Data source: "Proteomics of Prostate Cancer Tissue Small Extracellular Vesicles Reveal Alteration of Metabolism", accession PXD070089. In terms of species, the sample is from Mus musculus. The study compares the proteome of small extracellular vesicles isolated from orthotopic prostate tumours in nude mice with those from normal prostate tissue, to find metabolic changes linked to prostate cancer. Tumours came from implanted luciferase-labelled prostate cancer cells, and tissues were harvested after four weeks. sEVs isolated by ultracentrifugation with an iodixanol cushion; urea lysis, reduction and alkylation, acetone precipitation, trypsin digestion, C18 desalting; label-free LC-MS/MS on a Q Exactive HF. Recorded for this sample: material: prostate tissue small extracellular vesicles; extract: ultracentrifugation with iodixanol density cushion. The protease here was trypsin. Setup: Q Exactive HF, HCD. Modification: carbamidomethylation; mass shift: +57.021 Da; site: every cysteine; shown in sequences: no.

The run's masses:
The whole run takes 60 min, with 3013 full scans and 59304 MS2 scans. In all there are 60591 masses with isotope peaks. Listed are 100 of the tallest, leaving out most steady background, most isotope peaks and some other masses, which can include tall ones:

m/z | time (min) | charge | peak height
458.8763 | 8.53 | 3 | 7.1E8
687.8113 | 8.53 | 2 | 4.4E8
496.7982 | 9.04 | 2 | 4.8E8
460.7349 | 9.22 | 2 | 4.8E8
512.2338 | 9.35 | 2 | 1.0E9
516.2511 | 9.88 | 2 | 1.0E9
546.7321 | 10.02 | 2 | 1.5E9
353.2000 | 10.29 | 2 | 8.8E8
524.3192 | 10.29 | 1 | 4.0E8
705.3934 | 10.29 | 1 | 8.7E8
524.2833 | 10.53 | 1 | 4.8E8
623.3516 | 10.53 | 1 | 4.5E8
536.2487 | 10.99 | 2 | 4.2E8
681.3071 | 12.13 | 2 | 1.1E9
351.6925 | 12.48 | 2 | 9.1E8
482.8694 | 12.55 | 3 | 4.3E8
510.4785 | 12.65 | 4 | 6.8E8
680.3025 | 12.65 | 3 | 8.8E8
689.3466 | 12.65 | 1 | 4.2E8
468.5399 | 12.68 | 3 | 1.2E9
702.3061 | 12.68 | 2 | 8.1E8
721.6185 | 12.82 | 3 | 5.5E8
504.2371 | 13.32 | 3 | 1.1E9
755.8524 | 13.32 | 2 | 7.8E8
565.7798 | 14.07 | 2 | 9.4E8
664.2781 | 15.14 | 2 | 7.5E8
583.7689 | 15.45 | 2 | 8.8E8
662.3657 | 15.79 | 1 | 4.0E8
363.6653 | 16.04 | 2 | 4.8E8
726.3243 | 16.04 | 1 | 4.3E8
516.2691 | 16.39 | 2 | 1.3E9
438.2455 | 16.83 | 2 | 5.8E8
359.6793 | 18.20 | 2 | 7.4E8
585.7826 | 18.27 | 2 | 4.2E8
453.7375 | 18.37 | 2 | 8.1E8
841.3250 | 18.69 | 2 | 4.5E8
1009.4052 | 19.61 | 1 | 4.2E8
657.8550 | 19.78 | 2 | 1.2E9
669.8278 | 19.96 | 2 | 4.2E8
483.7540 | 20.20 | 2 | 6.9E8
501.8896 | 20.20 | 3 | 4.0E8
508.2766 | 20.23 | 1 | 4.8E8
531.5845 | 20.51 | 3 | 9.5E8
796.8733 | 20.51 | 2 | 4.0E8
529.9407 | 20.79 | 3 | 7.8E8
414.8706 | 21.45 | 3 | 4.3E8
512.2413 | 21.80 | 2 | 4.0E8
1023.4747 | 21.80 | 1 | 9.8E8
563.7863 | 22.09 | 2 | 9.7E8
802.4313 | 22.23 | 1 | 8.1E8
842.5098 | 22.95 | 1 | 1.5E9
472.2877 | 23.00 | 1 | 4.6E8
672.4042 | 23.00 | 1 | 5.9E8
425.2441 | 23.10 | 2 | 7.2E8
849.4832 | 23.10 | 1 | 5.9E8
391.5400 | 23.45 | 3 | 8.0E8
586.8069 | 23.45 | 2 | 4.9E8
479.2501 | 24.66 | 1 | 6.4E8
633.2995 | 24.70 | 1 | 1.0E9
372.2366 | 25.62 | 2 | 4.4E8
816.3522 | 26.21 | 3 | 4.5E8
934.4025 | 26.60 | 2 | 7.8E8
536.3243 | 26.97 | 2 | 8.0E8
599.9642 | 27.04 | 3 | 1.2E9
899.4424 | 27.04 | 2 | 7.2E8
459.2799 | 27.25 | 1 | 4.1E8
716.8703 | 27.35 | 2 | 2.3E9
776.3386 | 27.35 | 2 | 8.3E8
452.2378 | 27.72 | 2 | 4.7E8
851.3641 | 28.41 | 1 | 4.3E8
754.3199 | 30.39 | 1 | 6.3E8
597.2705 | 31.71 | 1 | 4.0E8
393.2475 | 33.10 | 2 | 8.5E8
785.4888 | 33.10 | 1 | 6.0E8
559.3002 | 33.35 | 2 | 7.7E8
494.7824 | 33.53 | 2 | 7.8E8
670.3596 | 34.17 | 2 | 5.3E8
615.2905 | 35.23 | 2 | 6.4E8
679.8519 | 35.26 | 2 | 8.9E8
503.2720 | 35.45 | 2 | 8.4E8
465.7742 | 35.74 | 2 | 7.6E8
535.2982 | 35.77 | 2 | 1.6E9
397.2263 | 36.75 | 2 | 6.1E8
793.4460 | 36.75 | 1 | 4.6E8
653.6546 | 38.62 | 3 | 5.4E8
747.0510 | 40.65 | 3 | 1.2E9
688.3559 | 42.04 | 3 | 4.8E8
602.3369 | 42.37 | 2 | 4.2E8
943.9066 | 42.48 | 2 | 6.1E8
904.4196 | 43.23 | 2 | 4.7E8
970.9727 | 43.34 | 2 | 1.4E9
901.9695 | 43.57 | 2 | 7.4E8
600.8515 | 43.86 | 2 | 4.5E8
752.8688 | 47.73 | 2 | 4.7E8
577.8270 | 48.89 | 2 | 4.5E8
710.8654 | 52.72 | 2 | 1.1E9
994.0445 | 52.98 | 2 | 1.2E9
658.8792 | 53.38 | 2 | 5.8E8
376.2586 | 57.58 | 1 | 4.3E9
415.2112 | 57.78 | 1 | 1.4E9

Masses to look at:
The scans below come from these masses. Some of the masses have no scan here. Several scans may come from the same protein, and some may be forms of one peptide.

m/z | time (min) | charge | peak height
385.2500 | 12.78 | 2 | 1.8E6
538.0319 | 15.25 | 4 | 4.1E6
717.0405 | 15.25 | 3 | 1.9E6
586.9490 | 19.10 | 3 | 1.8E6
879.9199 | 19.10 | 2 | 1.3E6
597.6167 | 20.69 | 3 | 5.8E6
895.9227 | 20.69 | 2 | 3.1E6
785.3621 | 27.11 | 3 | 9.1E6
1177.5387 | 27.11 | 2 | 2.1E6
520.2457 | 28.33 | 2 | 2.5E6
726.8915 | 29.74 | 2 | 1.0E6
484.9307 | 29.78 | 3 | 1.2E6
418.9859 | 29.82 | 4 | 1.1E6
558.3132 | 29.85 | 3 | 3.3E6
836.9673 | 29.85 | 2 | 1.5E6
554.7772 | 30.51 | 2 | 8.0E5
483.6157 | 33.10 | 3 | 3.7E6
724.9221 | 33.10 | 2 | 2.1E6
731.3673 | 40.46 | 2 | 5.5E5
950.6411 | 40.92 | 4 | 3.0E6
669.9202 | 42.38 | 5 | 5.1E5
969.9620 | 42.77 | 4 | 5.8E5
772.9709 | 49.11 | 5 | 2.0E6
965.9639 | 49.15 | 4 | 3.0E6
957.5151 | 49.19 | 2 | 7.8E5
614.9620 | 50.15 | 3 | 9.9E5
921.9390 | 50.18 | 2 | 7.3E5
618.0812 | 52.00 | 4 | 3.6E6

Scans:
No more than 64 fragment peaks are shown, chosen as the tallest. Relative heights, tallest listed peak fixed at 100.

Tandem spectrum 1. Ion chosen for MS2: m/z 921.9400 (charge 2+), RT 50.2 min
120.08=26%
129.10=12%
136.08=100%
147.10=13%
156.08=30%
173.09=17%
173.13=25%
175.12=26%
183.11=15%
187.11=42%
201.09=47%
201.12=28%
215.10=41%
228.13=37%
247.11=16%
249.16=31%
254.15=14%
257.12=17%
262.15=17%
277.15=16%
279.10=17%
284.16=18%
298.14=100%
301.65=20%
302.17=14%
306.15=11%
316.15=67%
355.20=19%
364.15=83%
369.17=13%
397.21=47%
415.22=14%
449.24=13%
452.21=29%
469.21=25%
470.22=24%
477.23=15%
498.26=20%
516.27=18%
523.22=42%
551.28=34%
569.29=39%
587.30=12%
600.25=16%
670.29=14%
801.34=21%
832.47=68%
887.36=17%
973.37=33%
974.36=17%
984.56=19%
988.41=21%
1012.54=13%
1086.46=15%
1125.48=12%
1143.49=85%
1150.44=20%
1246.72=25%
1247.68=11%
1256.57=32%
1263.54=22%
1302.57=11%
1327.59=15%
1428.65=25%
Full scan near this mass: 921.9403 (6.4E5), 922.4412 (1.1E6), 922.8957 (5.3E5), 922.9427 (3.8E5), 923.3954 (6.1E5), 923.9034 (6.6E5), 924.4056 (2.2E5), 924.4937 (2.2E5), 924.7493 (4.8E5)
Ranking:
  DVTVTAIGIGDMFHETH [almost certain]
Assignments:
298.14	b3-H2O
1143.49	y10
316.15	b3
397.21	b4-H2O
523.22	y4
187.11	a2
215.10	b2
569.29	b6-H2O
228.13	internal GIG
973.37	y8
1256.57	y11
156.08	y1
201.12	internal VT
120.08	F immonium
1428.65	y13
173.13	internal VT-CO
801.34	y6
498.26	b5-H2O
284.16	internal TVT-H2O
516.27	b5
257.12	y2
173.09	internal TA
183.11	internal VT-H2O
1327.59	y12
1086.46	y9
670.29	y5
302.17	internal TVT
415.22	b4
587.30	b6
1125.48	y10-H2O

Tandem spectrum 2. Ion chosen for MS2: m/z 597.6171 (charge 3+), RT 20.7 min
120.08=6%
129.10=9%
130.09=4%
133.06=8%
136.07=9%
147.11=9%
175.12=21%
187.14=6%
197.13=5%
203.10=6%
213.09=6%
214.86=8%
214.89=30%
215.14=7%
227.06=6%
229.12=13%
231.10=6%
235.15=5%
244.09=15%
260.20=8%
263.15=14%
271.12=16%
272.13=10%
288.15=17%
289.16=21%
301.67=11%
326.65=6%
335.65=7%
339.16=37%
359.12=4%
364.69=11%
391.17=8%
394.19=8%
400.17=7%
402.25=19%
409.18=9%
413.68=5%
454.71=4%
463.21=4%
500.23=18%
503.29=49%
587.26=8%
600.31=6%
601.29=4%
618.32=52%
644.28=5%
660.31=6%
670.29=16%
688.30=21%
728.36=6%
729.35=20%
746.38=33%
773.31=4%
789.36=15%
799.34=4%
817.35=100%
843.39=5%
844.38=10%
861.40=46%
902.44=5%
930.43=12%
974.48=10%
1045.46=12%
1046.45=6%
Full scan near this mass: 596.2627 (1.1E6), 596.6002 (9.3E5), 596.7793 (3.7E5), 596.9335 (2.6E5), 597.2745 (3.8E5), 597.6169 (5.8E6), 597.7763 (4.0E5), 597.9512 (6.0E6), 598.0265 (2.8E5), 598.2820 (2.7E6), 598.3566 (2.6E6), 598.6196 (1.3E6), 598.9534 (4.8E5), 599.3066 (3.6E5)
Ranking:
  MRPDSTEIDQDTINR [almost certain]
Assignments:
817.35	b7
618.32	y5
503.29	y4
861.40	y7
746.38	y6
688.30	b6
289.16	y2
175.12	y1
729.35	y6-NH3
402.25	y3
500.23	b4
288.15	b2
670.29	b6-H2O
271.12	b2-NH3
244.09	internal DQ
789.36	a7
229.12	internal ID
930.43	b8
1045.46	b9
364.69	y6-H2O++
272.13	y2-NH3
844.38	y7-NH3
974.48	y8
409.18	b7++
587.26	b5
215.14	internal TI
335.65	b6-H2O++
400.17	b7-H2O++
660.31	a6
213.09	internal PD
231.10	internal TE
187.14	internal TI-CO
203.10	internal TE-CO
600.31	y5-H2O
728.36	y6-H2O
902.44	a8
197.13	internal TI-H2O
843.39	y7-H2O
359.12	internal DQD
799.34	b7-H2O
601.29	y5-NH3

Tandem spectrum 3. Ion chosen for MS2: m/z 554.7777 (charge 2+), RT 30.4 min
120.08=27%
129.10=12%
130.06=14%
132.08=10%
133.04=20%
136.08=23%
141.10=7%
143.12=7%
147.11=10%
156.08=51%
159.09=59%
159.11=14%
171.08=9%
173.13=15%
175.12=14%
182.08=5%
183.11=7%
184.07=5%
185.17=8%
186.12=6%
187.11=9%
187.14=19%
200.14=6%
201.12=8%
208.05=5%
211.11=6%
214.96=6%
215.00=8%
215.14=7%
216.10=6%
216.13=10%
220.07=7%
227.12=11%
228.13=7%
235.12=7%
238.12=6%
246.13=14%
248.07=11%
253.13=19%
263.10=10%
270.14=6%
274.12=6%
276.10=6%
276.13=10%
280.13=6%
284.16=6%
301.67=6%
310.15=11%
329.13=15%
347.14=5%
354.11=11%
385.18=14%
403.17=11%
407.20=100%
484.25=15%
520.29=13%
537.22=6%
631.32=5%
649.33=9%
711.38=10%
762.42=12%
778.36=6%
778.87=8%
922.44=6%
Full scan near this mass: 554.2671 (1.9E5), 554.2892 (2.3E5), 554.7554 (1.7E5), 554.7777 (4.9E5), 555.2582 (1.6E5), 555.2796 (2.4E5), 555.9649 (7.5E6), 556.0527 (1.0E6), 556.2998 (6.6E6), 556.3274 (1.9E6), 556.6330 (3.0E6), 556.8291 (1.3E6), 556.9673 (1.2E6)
Ranking:
  VSCLEIPGPH [almost certain]
Assignments:
407.20	y4
156.08	y1
133.04	C(cam) immonium
253.13	y2
329.13	b3-H2O
159.11	a2
520.29	y5
762.42	y7
403.17	internal CLE
310.15	y3
649.33	y6
187.11	b2
235.12	y2-H2O
922.44	y8
631.32	y6-H2O
347.14	b3

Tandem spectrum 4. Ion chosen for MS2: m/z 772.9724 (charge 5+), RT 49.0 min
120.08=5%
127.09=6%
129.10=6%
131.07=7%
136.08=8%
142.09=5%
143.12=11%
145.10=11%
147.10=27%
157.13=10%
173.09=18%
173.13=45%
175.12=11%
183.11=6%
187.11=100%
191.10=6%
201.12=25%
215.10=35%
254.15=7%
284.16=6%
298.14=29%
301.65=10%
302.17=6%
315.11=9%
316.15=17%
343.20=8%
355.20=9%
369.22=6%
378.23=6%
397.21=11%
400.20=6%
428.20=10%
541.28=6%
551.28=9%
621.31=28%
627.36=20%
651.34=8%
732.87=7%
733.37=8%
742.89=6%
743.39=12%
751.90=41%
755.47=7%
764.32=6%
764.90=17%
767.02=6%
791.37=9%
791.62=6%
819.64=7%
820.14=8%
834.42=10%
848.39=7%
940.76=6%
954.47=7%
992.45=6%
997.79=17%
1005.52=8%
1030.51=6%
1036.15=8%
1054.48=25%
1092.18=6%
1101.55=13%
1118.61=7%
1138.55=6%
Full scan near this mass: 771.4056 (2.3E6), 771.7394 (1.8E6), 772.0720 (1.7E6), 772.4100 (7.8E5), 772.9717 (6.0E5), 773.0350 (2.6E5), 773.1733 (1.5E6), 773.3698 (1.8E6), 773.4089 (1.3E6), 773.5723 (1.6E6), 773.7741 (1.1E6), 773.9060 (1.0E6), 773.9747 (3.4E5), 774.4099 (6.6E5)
Ranking:
  DVTVTAIGIGDMFHETHESENLYSIACDKPQQVR [highly likely]
Assignments:
187.11	a2
173.13	internal VT-CO
215.10	b2
298.14	b3-H2O
201.12	internal VT
1054.48	y27+++
627.36	y5
173.09	internal TA
316.15	b3
997.79	b27+++
1101.55	y9
145.10	internal TA-CO
397.21	b4-H2O
175.12	y1
551.28	y9++
651.34	y11++
343.20	internal TAIG
136.08	Y immonium
733.37	y12++ isotope
732.87	y12++
954.47	y16++
183.11	internal VT-H2O
1030.51	y8
284.16	internal TVT-H2O
302.17	internal TVT
1092.18	y28+++
378.23	y6++
120.08	F immonium

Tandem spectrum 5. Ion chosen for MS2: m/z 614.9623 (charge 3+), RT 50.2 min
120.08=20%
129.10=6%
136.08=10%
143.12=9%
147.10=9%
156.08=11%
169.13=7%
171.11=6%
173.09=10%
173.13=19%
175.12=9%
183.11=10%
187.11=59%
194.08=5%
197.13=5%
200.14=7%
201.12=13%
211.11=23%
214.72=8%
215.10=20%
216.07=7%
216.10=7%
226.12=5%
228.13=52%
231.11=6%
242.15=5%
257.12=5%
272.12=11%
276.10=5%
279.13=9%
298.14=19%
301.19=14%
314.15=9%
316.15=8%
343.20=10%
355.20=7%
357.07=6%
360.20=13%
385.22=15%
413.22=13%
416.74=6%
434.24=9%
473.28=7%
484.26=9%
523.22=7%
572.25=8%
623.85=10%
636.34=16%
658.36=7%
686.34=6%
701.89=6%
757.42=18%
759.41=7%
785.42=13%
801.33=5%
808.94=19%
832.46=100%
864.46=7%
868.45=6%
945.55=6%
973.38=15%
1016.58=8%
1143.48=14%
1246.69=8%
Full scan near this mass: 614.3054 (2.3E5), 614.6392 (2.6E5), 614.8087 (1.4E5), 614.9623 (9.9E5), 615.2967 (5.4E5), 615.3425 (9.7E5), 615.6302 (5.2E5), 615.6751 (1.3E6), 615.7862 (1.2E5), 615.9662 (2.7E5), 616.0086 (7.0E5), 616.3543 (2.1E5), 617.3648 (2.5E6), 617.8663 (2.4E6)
The same neutral mass as scan 1, at another charge and at about the same time. The peaks in common include that scan's b2, b3, y1, y2, y4, y6, y8 and y10.
Ranking:
  DVTVTAIGIGDMFHETH [almost certain]
Assignments:
187.11	a2
228.13	internal GIG
120.08	F immonium
215.10	b2
298.14	b3-H2O
973.38	y8
1143.48	y10
156.08	y1
316.15	b3
572.25	y10++
523.22	y4
257.12	y2
801.33	y6
242.15	internal AIG

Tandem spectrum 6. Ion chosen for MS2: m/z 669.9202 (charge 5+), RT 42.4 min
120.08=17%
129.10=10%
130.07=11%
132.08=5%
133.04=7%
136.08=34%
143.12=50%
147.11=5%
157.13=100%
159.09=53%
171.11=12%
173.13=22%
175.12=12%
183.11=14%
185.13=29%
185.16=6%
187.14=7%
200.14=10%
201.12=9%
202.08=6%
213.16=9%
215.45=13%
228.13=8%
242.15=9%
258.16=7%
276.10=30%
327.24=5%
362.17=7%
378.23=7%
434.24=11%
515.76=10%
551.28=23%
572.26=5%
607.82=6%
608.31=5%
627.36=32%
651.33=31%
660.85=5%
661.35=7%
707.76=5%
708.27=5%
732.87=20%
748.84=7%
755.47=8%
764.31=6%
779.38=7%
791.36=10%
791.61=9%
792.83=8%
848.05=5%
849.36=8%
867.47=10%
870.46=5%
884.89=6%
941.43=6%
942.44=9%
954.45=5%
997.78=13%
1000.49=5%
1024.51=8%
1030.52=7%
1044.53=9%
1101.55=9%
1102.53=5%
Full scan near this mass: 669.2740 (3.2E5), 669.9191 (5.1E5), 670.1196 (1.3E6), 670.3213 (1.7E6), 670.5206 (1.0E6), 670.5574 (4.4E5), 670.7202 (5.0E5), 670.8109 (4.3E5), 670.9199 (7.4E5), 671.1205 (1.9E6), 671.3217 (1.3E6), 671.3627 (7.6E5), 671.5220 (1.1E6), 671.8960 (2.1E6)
Compared with scan 4, this peptide measures about 515.26 Da lighter. Shared peaks include scan 4's y5, y6++, y8, y9, y9++, y11++, y12++ and y16++.
Ranking:
  AIGIGDMFHETHESENLYSIACDKPQQVR [almost certain]
Assignments:
157.13	a2
143.12	internal IG-CO
136.08	Y immonium
627.36	y5
651.33	y11++
185.13	b2
551.28	y9++
173.13	internal SI-CO
732.87	y12++
120.08	F immonium
183.11	internal SI-H2O
997.78	y25+++
175.12	y1
171.11	internal IG
200.14	internal NL-CO
515.76	y8++
201.12	internal SI
1101.55	y9
942.44	b9
242.15	b3
228.13	internal NL
1030.52	y8
133.04	C(cam) immonium
378.23	y6++
884.89	b16++
941.43	b17++
607.82	y10++
954.45	y16++

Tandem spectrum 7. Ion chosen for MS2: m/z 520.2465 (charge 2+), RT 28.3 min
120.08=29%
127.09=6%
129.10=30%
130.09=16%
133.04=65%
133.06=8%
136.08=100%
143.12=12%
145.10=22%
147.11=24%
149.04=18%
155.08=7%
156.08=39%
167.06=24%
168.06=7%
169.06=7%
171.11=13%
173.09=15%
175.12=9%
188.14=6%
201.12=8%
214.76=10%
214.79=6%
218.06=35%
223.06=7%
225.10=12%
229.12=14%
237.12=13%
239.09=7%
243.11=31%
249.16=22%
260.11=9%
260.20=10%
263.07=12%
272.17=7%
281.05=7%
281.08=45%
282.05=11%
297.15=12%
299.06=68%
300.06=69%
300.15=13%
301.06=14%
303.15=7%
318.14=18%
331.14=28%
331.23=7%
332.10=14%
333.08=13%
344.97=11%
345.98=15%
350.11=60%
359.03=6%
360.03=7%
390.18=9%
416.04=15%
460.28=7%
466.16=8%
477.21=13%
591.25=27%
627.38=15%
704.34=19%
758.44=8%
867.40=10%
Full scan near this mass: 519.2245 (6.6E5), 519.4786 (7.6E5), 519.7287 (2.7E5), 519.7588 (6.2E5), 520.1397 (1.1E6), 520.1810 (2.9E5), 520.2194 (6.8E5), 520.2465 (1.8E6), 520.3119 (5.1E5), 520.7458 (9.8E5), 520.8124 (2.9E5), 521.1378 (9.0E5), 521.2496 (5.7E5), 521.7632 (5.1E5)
Ranking:
  ATYLNSFSH [almost certain]
Assignments:
136.08	Y immonium
156.08	y1
243.11	y2
120.08	F immonium
591.25	y5
145.10	a2
704.34	y6
318.14	b3-H2O
173.09	b2
477.21	y4
225.10	y2-H2O
867.40	y7
390.18	y3
155.08	b2-H2O

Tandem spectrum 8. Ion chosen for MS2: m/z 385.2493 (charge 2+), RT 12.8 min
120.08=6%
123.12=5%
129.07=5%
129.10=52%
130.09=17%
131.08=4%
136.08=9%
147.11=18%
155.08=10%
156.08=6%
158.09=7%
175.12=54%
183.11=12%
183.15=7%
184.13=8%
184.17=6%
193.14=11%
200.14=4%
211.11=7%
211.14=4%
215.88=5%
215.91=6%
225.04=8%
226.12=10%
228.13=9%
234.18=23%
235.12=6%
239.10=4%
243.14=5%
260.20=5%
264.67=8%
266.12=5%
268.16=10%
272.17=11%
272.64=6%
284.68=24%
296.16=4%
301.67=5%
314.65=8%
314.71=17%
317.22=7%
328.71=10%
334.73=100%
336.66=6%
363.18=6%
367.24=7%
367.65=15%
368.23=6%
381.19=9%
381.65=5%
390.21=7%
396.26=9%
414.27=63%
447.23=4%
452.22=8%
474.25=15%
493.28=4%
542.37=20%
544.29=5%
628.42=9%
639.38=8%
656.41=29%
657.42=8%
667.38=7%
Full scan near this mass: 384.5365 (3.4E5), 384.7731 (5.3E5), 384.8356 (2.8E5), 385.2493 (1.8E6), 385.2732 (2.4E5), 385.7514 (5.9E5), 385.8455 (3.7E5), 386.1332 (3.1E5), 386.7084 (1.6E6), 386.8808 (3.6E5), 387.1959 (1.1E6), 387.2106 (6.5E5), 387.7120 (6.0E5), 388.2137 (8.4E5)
Ranking:
  LNKPGLK [almost certain]
Assignments:
414.27	y4
129.10	y1-H2O
656.41	y6
542.37	y5
147.11	y1
130.09	y1-NH3
328.71	y6++
268.16	internal PGL
396.26	y4-H2O
228.13	b2
639.38	y6-NH3
211.11	b2-NH3
317.22	y3
260.20	y2
200.14	a2
493.28	b5-NH3

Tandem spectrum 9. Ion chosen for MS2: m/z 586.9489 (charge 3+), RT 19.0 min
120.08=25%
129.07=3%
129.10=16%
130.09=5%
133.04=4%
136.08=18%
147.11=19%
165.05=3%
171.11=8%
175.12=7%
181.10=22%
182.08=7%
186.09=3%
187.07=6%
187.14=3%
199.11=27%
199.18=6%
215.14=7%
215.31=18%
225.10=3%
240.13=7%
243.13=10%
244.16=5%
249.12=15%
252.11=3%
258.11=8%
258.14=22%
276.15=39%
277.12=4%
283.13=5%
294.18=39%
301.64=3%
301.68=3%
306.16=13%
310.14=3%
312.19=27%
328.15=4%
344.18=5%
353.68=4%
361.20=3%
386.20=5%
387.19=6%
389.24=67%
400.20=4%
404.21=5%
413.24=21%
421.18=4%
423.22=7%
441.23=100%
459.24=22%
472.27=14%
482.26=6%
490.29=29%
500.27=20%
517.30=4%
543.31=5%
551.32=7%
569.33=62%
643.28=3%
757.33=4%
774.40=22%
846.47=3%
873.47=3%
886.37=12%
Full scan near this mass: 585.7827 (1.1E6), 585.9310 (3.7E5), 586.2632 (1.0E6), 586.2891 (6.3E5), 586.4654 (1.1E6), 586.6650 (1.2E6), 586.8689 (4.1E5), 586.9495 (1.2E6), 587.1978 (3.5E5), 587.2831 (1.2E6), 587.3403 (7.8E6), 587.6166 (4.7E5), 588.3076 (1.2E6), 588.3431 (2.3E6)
Ranking:
  VYHNENEVGEAIQEK [almost certain]
Assignments:
276.15	y2
774.40	y7
258.14	y2-H2O
500.27	y4-NH3
147.11	y1
136.08	Y immonium
129.10	y1-H2O
886.37	b7
258.11	internal GEA
387.19	y3-NH3
404.21	y3
130.09	y1-NH3
386.20	y3-H2O
517.30	y4
400.20	b3
643.28	b5
873.47	y8

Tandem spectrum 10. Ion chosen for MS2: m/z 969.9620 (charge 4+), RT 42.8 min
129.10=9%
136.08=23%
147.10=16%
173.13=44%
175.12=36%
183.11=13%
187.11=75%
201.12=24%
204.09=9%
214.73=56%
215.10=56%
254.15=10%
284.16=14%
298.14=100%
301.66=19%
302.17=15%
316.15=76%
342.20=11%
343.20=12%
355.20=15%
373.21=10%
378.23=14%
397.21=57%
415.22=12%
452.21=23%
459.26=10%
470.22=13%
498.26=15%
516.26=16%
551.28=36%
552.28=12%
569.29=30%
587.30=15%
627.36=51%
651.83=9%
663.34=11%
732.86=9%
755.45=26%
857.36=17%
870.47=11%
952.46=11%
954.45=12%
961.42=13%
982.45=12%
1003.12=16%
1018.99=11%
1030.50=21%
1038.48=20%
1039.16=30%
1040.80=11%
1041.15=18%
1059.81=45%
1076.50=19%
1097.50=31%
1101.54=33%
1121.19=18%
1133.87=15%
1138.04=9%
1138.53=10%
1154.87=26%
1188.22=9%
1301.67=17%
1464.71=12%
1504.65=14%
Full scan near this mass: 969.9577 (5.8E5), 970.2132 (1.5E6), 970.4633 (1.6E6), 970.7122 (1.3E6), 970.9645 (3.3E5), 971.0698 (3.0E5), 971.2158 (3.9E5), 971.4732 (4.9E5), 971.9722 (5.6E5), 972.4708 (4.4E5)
Compared with scan 4, this peptide measures about 15.99 Da heavier. Recurring here: that scan's y1, y5, y6++, y8, y9, y9++, y12++ and y16++. Moved by the same mass, divided by the ion's charge: scan 4's b27+++ to 1003.12, y27+++ to 1059.81, y28+++ to 1097.50.
Ranking:
  DVTVTAIGIGDM(ox)FHETHESENLYSIACDKPQQVR [almost certain]
Assignments:
298.14	b3-H2O
316.15	b3
187.11	a2
397.21	b4-H2O
215.10	b2
627.36	y5
1059.81	y27+++
173.13	internal VT-CO
551.28	y9++
175.12	y1
1101.54	y9
1097.50	y28+++
569.29	b6-H2O
1154.87	y30+++
755.45	y6
201.12	internal VT
136.08	Y immonium
1030.50	y8
1121.19	y29+++
1301.67	y11
1003.12	b27+++
516.26	b5
498.26	b5-H2O
587.30	b6
302.17	internal TVT
378.23	y6++
284.16	internal TVT-H2O
183.11	internal VT-H2O
415.22	b4
1464.71	y12
343.20	internal TAIG
954.45	y16++
1040.80	y26+++
870.47	y7
1018.99	y17++
373.21	internal TVTA
1138.04	y19++
732.86	y12++

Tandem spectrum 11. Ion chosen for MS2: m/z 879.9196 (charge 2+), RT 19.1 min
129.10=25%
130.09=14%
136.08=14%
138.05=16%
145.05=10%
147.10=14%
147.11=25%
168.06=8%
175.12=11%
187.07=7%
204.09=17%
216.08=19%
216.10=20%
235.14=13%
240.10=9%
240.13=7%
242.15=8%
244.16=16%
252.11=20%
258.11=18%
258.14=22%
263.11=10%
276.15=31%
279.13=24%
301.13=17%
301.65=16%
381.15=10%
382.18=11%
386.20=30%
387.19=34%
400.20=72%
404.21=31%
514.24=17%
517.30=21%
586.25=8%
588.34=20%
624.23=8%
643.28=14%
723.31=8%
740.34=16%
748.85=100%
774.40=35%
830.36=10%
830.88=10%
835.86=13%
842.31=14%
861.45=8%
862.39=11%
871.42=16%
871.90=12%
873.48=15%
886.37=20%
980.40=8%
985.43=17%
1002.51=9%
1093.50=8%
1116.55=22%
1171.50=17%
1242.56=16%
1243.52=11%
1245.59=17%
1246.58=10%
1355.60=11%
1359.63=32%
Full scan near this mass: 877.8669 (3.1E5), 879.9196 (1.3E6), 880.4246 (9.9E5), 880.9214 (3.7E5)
The same neutral mass as scan 9, at another charge and at about the same time. Recurring here: that scan's b3, b5, b7, y1, y2, y3, y4 and y7.
Ranking:
  VYHNENEVGEAIQEK [almost certain]
Assignments:
748.85	y13++
400.20	b3
774.40	y7
387.19	y3-NH3
1359.63	y12
404.21	y3
276.15	y2
386.20	y3-H2O
147.11	y1
129.10	y1-H2O
258.14	y2-H2O
1116.55	y10
517.30	y4
588.34	y5
252.11	internal HN
886.37	b7
258.11	internal QE
1245.59	y11
985.43	b8
301.13	internal YH
1171.50	b10
514.24	b4
740.34	y13-NH3++
643.28	b5
136.08	Y immonium
130.09	y1-NH3
235.14	a2
382.18	b3-H2O
381.15	internal HNE
240.10	internal QE-H2O
1002.51	y9
586.25	b10++
242.15	internal IQ
187.07	internal GE

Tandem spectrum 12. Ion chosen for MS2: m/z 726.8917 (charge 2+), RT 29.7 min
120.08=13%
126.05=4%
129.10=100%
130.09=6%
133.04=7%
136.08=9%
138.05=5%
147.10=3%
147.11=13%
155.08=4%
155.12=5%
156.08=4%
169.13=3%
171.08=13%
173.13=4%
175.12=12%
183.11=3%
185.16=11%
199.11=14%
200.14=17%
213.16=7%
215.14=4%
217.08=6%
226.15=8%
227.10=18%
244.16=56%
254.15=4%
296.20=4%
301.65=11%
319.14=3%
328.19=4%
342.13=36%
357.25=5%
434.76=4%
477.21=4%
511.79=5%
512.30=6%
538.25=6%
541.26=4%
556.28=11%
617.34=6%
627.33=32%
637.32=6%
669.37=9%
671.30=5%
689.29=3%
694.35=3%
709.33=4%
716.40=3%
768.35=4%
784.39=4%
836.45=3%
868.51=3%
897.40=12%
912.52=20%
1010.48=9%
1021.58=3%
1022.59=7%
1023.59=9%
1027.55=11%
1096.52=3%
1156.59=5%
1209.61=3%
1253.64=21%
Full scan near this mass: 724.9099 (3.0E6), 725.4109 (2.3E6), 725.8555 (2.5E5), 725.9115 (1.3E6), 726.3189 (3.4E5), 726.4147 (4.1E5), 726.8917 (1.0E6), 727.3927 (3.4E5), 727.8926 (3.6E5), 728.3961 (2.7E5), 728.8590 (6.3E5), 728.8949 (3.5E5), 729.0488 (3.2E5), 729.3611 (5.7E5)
Ranking:
  AKPEDPVVMEIPK [almost certain]
Assignments:
129.10	y1-H2O
244.16	y2
342.13	internal PED
627.33	y11++
1253.64	y11
912.52	y8
200.14	b2
147.11	y1
1027.55	y9
556.28	internal PVVME
669.37	internal PVVMEI
226.15	y2-H2O
637.32	internal PEDPVV
538.25	internal PEDPV
130.09	y1-NH3
617.34	y5
357.25	y3
1156.59	y10
541.26	b5
296.20	internal PVV
1096.52	b10
183.11	b2-NH3
1209.61	b11
836.45	b8
716.40	y6

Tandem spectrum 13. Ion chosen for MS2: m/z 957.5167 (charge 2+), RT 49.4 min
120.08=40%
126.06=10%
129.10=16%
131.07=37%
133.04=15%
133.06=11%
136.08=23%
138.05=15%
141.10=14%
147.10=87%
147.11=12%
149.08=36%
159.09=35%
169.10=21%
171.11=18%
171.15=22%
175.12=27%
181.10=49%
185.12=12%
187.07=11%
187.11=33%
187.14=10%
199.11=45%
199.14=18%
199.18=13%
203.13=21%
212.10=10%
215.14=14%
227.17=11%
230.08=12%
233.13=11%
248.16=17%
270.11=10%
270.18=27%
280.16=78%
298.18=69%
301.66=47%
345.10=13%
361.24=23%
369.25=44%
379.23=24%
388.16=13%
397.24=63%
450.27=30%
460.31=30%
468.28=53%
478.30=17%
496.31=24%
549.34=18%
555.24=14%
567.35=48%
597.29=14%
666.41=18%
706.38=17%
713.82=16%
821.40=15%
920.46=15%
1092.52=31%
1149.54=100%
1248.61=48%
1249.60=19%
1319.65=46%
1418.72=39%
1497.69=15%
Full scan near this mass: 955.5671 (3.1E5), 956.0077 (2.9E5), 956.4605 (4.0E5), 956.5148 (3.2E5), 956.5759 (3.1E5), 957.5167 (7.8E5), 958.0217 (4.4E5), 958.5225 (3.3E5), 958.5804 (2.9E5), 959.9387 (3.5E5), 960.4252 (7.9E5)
Ranking:
  VVPTVVAVGGDVDMDVLTK [almost certain]
Assignments:
1149.54	y11
280.16	internal VPT-H2O
298.18	internal VPT
397.24	b4
468.28	internal PTVVA
567.35	internal PTVVAV
1248.61	y12
1319.65	y13
369.25	a4
1418.72	y14
1092.52	y10
460.31	y4
270.18	internal VVA
496.31	b5
379.23	b4-H2O
361.24	y3
171.15	a2
666.41	b7
199.14	b2
248.16	y2
478.30	b5-H2O
706.38	y6
129.10	y1-H2O
920.46	y8
821.40	y7
230.08	internal GGD
147.11	y1

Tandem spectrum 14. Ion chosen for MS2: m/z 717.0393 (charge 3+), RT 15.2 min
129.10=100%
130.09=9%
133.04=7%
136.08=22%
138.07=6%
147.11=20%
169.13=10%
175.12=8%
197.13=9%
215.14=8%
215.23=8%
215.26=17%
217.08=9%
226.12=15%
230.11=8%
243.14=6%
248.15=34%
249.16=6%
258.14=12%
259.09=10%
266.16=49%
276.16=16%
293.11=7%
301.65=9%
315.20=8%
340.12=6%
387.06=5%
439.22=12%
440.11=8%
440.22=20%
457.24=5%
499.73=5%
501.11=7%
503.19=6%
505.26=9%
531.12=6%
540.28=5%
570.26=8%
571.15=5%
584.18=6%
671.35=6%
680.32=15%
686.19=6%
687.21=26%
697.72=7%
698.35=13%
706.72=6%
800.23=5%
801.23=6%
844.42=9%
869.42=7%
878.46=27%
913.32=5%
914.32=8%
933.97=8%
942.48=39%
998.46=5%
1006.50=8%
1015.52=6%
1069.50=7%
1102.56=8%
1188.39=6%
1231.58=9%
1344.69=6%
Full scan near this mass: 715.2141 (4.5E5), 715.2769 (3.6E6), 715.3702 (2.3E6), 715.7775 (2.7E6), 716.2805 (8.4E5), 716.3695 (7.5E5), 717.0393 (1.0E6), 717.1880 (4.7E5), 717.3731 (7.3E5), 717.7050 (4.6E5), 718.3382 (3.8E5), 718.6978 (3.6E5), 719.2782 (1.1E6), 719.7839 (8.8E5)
Ranking:
  HKPVTNQIESHPYLTQEK [almost certain]
Assignments:
129.10	y1-H2O
266.16	b2
942.48	y16++
248.15	b2-H2O
878.46	y7
136.08	Y immonium
147.11	y1
276.16	y2
258.14	y2-H2O
844.42	y14++
505.26	y4
130.09	y1-NH3
1231.58	y10
933.97	y16-NH3++
1102.56	y9
671.35	y17+++
1015.52	y8
1344.69	y11
457.24	internal TNQI
540.28	internal PVTNQ

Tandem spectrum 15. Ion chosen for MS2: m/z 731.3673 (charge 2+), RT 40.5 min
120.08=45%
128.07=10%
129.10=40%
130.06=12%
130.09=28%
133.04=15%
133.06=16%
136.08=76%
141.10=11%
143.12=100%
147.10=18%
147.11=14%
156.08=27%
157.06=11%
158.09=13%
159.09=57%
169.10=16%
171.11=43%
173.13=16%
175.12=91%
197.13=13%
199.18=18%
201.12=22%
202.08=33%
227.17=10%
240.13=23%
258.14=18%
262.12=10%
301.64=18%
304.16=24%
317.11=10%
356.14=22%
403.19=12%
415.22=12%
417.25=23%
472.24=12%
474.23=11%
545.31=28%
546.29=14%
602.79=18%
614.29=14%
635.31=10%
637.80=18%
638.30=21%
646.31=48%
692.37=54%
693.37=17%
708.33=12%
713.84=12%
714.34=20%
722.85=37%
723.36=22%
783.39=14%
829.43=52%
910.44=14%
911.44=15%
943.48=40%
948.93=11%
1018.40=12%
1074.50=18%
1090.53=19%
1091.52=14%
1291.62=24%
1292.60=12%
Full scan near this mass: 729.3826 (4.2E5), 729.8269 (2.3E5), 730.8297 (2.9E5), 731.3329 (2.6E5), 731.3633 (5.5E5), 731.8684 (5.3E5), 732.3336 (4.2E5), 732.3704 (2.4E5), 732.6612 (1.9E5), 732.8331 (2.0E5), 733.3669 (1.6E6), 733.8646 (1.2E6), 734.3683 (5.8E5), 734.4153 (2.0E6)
Ranking:
  GISNFNHFQIER [almost certain]
Assignments:
143.12	a2
175.12	y1
692.37	y5
829.43	y6
646.31	y10++
120.08	F immonium
171.11	b2
943.48	y7
722.85	p-NH3++
202.08	internal SN
545.31	y4
304.16	y2
1291.62	y10
240.13	b3-H2O
417.25	y3
201.12	internal IS
638.30	y10-NH3++ isotope
1090.53	y8
258.14	b3
602.79	y9++
637.80	y10-NH3++
173.13	internal IS-CO
158.09	y1-NH3
415.22	y6++
472.24	y7++
635.31	b11-H2O++
262.12	internal NF

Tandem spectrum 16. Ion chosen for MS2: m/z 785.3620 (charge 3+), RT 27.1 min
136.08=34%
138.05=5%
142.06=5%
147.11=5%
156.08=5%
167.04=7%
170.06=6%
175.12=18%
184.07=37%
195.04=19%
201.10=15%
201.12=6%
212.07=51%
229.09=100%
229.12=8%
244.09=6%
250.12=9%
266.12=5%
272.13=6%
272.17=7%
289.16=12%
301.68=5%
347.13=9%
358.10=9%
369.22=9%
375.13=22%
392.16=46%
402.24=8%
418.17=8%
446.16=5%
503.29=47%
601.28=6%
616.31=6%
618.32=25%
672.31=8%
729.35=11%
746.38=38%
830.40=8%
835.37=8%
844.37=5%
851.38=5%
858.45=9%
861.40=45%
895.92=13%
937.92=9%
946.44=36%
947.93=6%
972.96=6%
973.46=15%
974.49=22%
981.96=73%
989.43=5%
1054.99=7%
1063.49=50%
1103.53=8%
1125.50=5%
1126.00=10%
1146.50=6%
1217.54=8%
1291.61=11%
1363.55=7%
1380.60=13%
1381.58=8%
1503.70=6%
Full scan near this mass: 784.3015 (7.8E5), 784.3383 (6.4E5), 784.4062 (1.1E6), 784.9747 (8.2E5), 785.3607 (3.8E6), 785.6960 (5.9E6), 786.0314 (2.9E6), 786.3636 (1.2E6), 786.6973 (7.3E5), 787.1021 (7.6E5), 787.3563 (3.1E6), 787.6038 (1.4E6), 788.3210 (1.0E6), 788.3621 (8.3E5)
Relative to scan 2, the neutral mass is about 563.23 Da heavier. The peaks in common include scan 2's y1, y2, y3, y4, y5, y6, y7 and y8. Moved by the same mass: scan 2's b2 to 851.38 (b7 here), b7 to 1380.60 (b12 here).
Ranking:
  NNYATMRPDSTEIDQDTINR [almost certain]
Assignments:
229.09	b2
981.96	y17++
212.07	b2-NH3
1063.49	y18++
503.29	y4
392.16	b3
861.40	y7
746.38	y6
946.44	y16++
136.08	Y immonium
618.32	y5
974.49	y8
375.13	b3-NH3
175.12	y1
201.10	a2
973.46	y17-NH3++
895.92	y15++
1380.60	b12
289.16	y2
729.35	y6-NH3
1291.61	y11
937.92	y16-NH3++
402.24	y3
1103.53	y9
229.12	internal ID
830.40	y14++
1054.99	y18-NH3++
1363.55	b12-NH3
1503.70	y13
972.96	y17-H2O++
244.09	internal DQ
272.13	y2-NH3
201.12	internal ID-CO
851.38	b7
844.37	y7-NH3
446.16	b4-NH3

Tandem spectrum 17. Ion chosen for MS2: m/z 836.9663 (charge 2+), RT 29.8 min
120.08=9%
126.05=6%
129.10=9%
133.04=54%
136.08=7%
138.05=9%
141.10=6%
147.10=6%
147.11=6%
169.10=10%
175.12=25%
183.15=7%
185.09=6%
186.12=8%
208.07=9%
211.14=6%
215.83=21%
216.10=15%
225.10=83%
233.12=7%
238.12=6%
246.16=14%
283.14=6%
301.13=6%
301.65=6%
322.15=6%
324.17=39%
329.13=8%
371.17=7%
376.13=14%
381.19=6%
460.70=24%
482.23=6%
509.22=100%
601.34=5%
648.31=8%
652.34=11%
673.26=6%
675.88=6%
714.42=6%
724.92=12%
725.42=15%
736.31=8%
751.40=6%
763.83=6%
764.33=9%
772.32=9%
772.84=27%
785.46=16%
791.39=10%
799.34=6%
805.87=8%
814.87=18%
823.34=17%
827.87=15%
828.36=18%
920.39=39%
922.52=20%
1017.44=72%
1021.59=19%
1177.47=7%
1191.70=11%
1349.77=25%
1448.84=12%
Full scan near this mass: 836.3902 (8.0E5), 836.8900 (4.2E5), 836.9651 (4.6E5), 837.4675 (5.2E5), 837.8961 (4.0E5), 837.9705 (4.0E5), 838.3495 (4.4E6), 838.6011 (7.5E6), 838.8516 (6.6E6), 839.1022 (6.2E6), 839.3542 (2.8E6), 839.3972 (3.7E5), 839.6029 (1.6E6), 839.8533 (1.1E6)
Ranking:
  SHVGTGIVHAINNVVR [almost certain]
Assignments:
225.10	b2
324.17	b3
1349.77	y13
175.12	y1
922.52	y8
1021.59	y9
785.46	y7
216.10	internal GTG
725.42	y14++ isotope
1448.84	y14
724.92	y14++
652.34	b7
1191.70	y11
482.23	b5
381.19	b4
714.42	y6
751.40	b8
601.34	y5

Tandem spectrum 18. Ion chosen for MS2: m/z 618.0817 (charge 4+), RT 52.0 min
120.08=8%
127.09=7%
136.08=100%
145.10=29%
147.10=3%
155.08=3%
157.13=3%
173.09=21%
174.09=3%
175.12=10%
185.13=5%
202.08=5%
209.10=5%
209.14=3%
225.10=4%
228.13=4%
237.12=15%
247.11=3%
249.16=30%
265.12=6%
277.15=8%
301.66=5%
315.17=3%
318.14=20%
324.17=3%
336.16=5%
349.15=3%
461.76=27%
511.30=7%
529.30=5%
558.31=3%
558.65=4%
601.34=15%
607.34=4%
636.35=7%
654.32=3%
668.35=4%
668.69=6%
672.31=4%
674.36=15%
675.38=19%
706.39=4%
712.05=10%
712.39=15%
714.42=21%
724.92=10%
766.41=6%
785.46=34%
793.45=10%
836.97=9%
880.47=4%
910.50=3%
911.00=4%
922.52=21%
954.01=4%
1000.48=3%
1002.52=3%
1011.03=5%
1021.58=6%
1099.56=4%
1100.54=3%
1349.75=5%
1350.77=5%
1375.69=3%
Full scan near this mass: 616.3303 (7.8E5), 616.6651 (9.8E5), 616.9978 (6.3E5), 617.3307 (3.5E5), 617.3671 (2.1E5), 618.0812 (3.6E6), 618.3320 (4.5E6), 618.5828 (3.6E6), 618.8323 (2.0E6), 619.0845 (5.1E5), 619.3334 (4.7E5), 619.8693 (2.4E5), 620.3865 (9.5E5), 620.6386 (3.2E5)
Compared with scan 17, the neutral mass is about 796.38 Da heavier. Recurring here: that scan's y1, y5, y6, y7, y8, y9, y13 and y14++.
Ranking:
  ATYLNSFSHVGTGIVHAINNVVR [almost certain]
Assignments:
136.08	Y immonium
785.46	y7
249.16	internal YL-CO
145.10	a2
461.76	y8++
173.09	b2
714.42	y6
922.52	y8
318.14	b3-H2O
675.38	y13++
601.34	y5
674.36	y19+++
237.12	internal TY-CO
712.39	y20+++ isotope
712.05	y20+++
793.45	y15++
724.92	y14++
175.12	y1
836.97	y16++
277.15	internal YL
120.08	F immonium
636.35	y18+++
511.30	y9++
265.12	internal TY
1021.58	y9
766.41	y21+++
209.10	internal HA
1349.75	y13
202.08	internal NS
529.30	y15+++
1011.03	y19++
336.16	b3
185.13	internal AI
954.01	y18++
225.10	internal SH
228.13	internal LN
911.00	y17++ isotope
607.34	y17+++
155.08	b2-H2O
157.13	internal AI-CO
315.17	internal LNS
910.50	y17++
247.11	internal TY-H2O
558.31	y16+++
1002.52	y19-NH3++
349.15	internal NSF
174.09	internal NS-CO
324.17	internal SHV

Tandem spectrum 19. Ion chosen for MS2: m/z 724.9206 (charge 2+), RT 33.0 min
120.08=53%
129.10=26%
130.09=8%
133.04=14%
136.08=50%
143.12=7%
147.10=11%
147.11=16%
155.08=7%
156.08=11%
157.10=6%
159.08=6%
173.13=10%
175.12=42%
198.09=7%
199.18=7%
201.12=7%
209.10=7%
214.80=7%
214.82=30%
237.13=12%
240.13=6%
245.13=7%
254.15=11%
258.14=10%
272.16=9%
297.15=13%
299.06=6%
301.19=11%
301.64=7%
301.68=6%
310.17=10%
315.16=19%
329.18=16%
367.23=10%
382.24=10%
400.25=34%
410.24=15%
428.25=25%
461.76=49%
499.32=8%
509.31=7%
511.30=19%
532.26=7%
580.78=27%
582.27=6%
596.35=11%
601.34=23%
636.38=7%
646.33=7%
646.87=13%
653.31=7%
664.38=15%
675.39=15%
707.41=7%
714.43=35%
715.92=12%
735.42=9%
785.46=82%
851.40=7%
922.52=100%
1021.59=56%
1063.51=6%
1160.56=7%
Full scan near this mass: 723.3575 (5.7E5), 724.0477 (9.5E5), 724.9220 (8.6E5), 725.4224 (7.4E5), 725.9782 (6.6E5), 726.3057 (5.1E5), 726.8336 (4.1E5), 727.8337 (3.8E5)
Against scan 17, this peptide measures about 224.09 Da lighter. Recurring here: scan 17's y1, y5, y6, y7, y8 and y9. Moved by the same mass: that scan's b4 to 157.10 (b2 here), b5 to 258.14 (b3 here), b7 to 428.25 (b5 here).
Ranking:
  VGTGIVHAINNVVR [almost certain]
Assignments:
922.52	y8
785.46	y7
1021.59	y9
461.76	y8++
175.12	y1
714.43	y6
400.25	a5
129.10	a2
428.25	b5
601.34	y5
315.16	b4
511.30	y9++
329.18	internal GTGI
664.38	b7
410.24	b5-H2O
675.39	y13++
646.87	y12++
297.15	b4-H2O
237.13	internal VH
715.92	p-H2O++
254.15	internal TGI-H2O
596.35	y11++
258.14	b3
272.16	internal TGI
735.42	b8
509.31	b6-H2O
636.38	a7
209.10	internal HA
240.13	b3-H2O
159.08	internal GT
157.10	b2

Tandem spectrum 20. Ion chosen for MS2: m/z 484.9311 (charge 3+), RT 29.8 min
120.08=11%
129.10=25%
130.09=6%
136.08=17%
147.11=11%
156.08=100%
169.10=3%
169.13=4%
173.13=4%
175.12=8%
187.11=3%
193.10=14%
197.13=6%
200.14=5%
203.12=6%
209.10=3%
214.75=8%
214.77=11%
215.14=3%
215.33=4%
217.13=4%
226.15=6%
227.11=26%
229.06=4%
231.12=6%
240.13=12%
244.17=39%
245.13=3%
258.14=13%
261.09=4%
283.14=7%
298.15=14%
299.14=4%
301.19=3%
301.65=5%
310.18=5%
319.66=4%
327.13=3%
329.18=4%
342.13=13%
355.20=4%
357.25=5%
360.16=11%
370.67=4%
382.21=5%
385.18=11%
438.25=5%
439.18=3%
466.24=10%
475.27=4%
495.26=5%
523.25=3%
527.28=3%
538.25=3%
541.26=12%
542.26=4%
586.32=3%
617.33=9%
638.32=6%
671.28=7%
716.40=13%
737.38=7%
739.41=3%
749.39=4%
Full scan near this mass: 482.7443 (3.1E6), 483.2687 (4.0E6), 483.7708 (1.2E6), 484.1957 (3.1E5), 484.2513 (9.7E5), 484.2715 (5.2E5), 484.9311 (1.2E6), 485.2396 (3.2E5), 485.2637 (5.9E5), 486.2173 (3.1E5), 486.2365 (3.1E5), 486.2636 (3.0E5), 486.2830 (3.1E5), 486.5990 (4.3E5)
Same neutral mass as scan 12, in a different charge state and at about the same time. The peaks in common include scan 12's b2, b5, y1, y2, y3, y5 and y6.
Ranking:
  AKPEDPVVMEIPK [almost certain]
Assignments:
244.17	y2
129.10	y1-H2O
342.13	internal PED
716.40	y6
541.26	b5
147.11	y1
360.16	internal VME
617.33	y5
737.38	b7
638.32	b6
130.09	y1-NH3
226.15	y2-H2O
357.25	y3
200.14	b2
355.20	internal KPE
319.66	b6++
523.25	b5-H2O
538.25	internal PEDPV

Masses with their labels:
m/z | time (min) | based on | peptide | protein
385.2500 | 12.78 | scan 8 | LNKPGLK | Akr1b7 (or a close relative)
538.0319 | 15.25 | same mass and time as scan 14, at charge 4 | HKPVTNQIESHPYLTQEK | Akr1b7
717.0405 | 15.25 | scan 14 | HKPVTNQIESHPYLTQEK | Akr1b7
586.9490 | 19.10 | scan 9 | VYHNENEVGEAIQEK | Akr1b7
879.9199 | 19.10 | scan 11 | VYHNENEVGEAIQEK | Akr1b7
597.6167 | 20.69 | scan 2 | MRPDSTEIDQDTINR | Col6a2
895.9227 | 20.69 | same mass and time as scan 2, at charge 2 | MRPDSTEIDQDTINR | Col6a2
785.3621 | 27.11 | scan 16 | NNYATMRPDSTEIDQDTINR | Col6a2
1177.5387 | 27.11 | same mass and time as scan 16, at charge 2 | NNYATMRPDSTEIDQDTINR | Col6a2
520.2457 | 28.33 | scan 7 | ATYLNSFSH | Col6a2
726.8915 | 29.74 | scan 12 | AKPEDPVVMEIPK | Akr1b7
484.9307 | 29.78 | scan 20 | AKPEDPVVMEIPK | Akr1b7
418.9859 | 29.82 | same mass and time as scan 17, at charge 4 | SHVGTGIVHAINNVVR | Col6a2
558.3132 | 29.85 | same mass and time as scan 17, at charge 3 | SHVGTGIVHAINNVVR | Col6a2
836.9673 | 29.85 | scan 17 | SHVGTGIVHAINNVVR | Col6a2
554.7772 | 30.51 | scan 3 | VSCLEIPGPH | Col6a2
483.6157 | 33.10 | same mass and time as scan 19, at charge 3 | VGTGIVHAINNVVR | Col6a2
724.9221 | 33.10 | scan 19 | VGTGIVHAINNVVR | Col6a2
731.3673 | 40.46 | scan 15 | GISNFNHFQIER | Akr1b7
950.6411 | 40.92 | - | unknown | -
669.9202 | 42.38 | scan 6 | AIGIGDMFHETHESENLYSIACDKPQQVR | Col6a2
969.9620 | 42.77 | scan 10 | DVTVTAIGIGDM(ox)FHETHESENLYSIACDKPQQVR | Col6a2
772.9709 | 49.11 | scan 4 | DVTVTAIGIGDMFHETHESENLYSIACDKPQQVR | Col6a2
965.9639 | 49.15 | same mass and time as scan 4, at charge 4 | DVTVTAIGIGDMFHETHESENLYSIACDKPQQVR | Col6a2
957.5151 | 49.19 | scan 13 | VVPTVVAVGGDVDMDVLTK | Col6a2
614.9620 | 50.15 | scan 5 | DVTVTAIGIGDMFHETH | Col6a2
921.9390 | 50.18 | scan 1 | DVTVTAIGIGDMFHETH | Col6a2
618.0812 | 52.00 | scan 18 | ATYLNSFSHVGTGIVHAINNVVR | Col6a2

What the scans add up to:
- Scans 1, 2, 3, 4, 5, 6, 7, 10, 13, 16, 17, 18 and 19: 11 peptides of Collagen alpha-2(VI) chain (Col6a2, Q02788). These scans cover residues 229-248, 264-273, 766-799, 923-945 and 984-1002 of its 1034 residues.
- Scans 8, 9, 11, 12, 14, 15 and 20: 5 peptides of Aldo-keto reductase family 1 member B7 (Akr1b7, P21300). These scans cover residues 48-62, 158-169, 171-195 and 221-233 of its 316 residues. 1 of the peptides could also come from a close relative.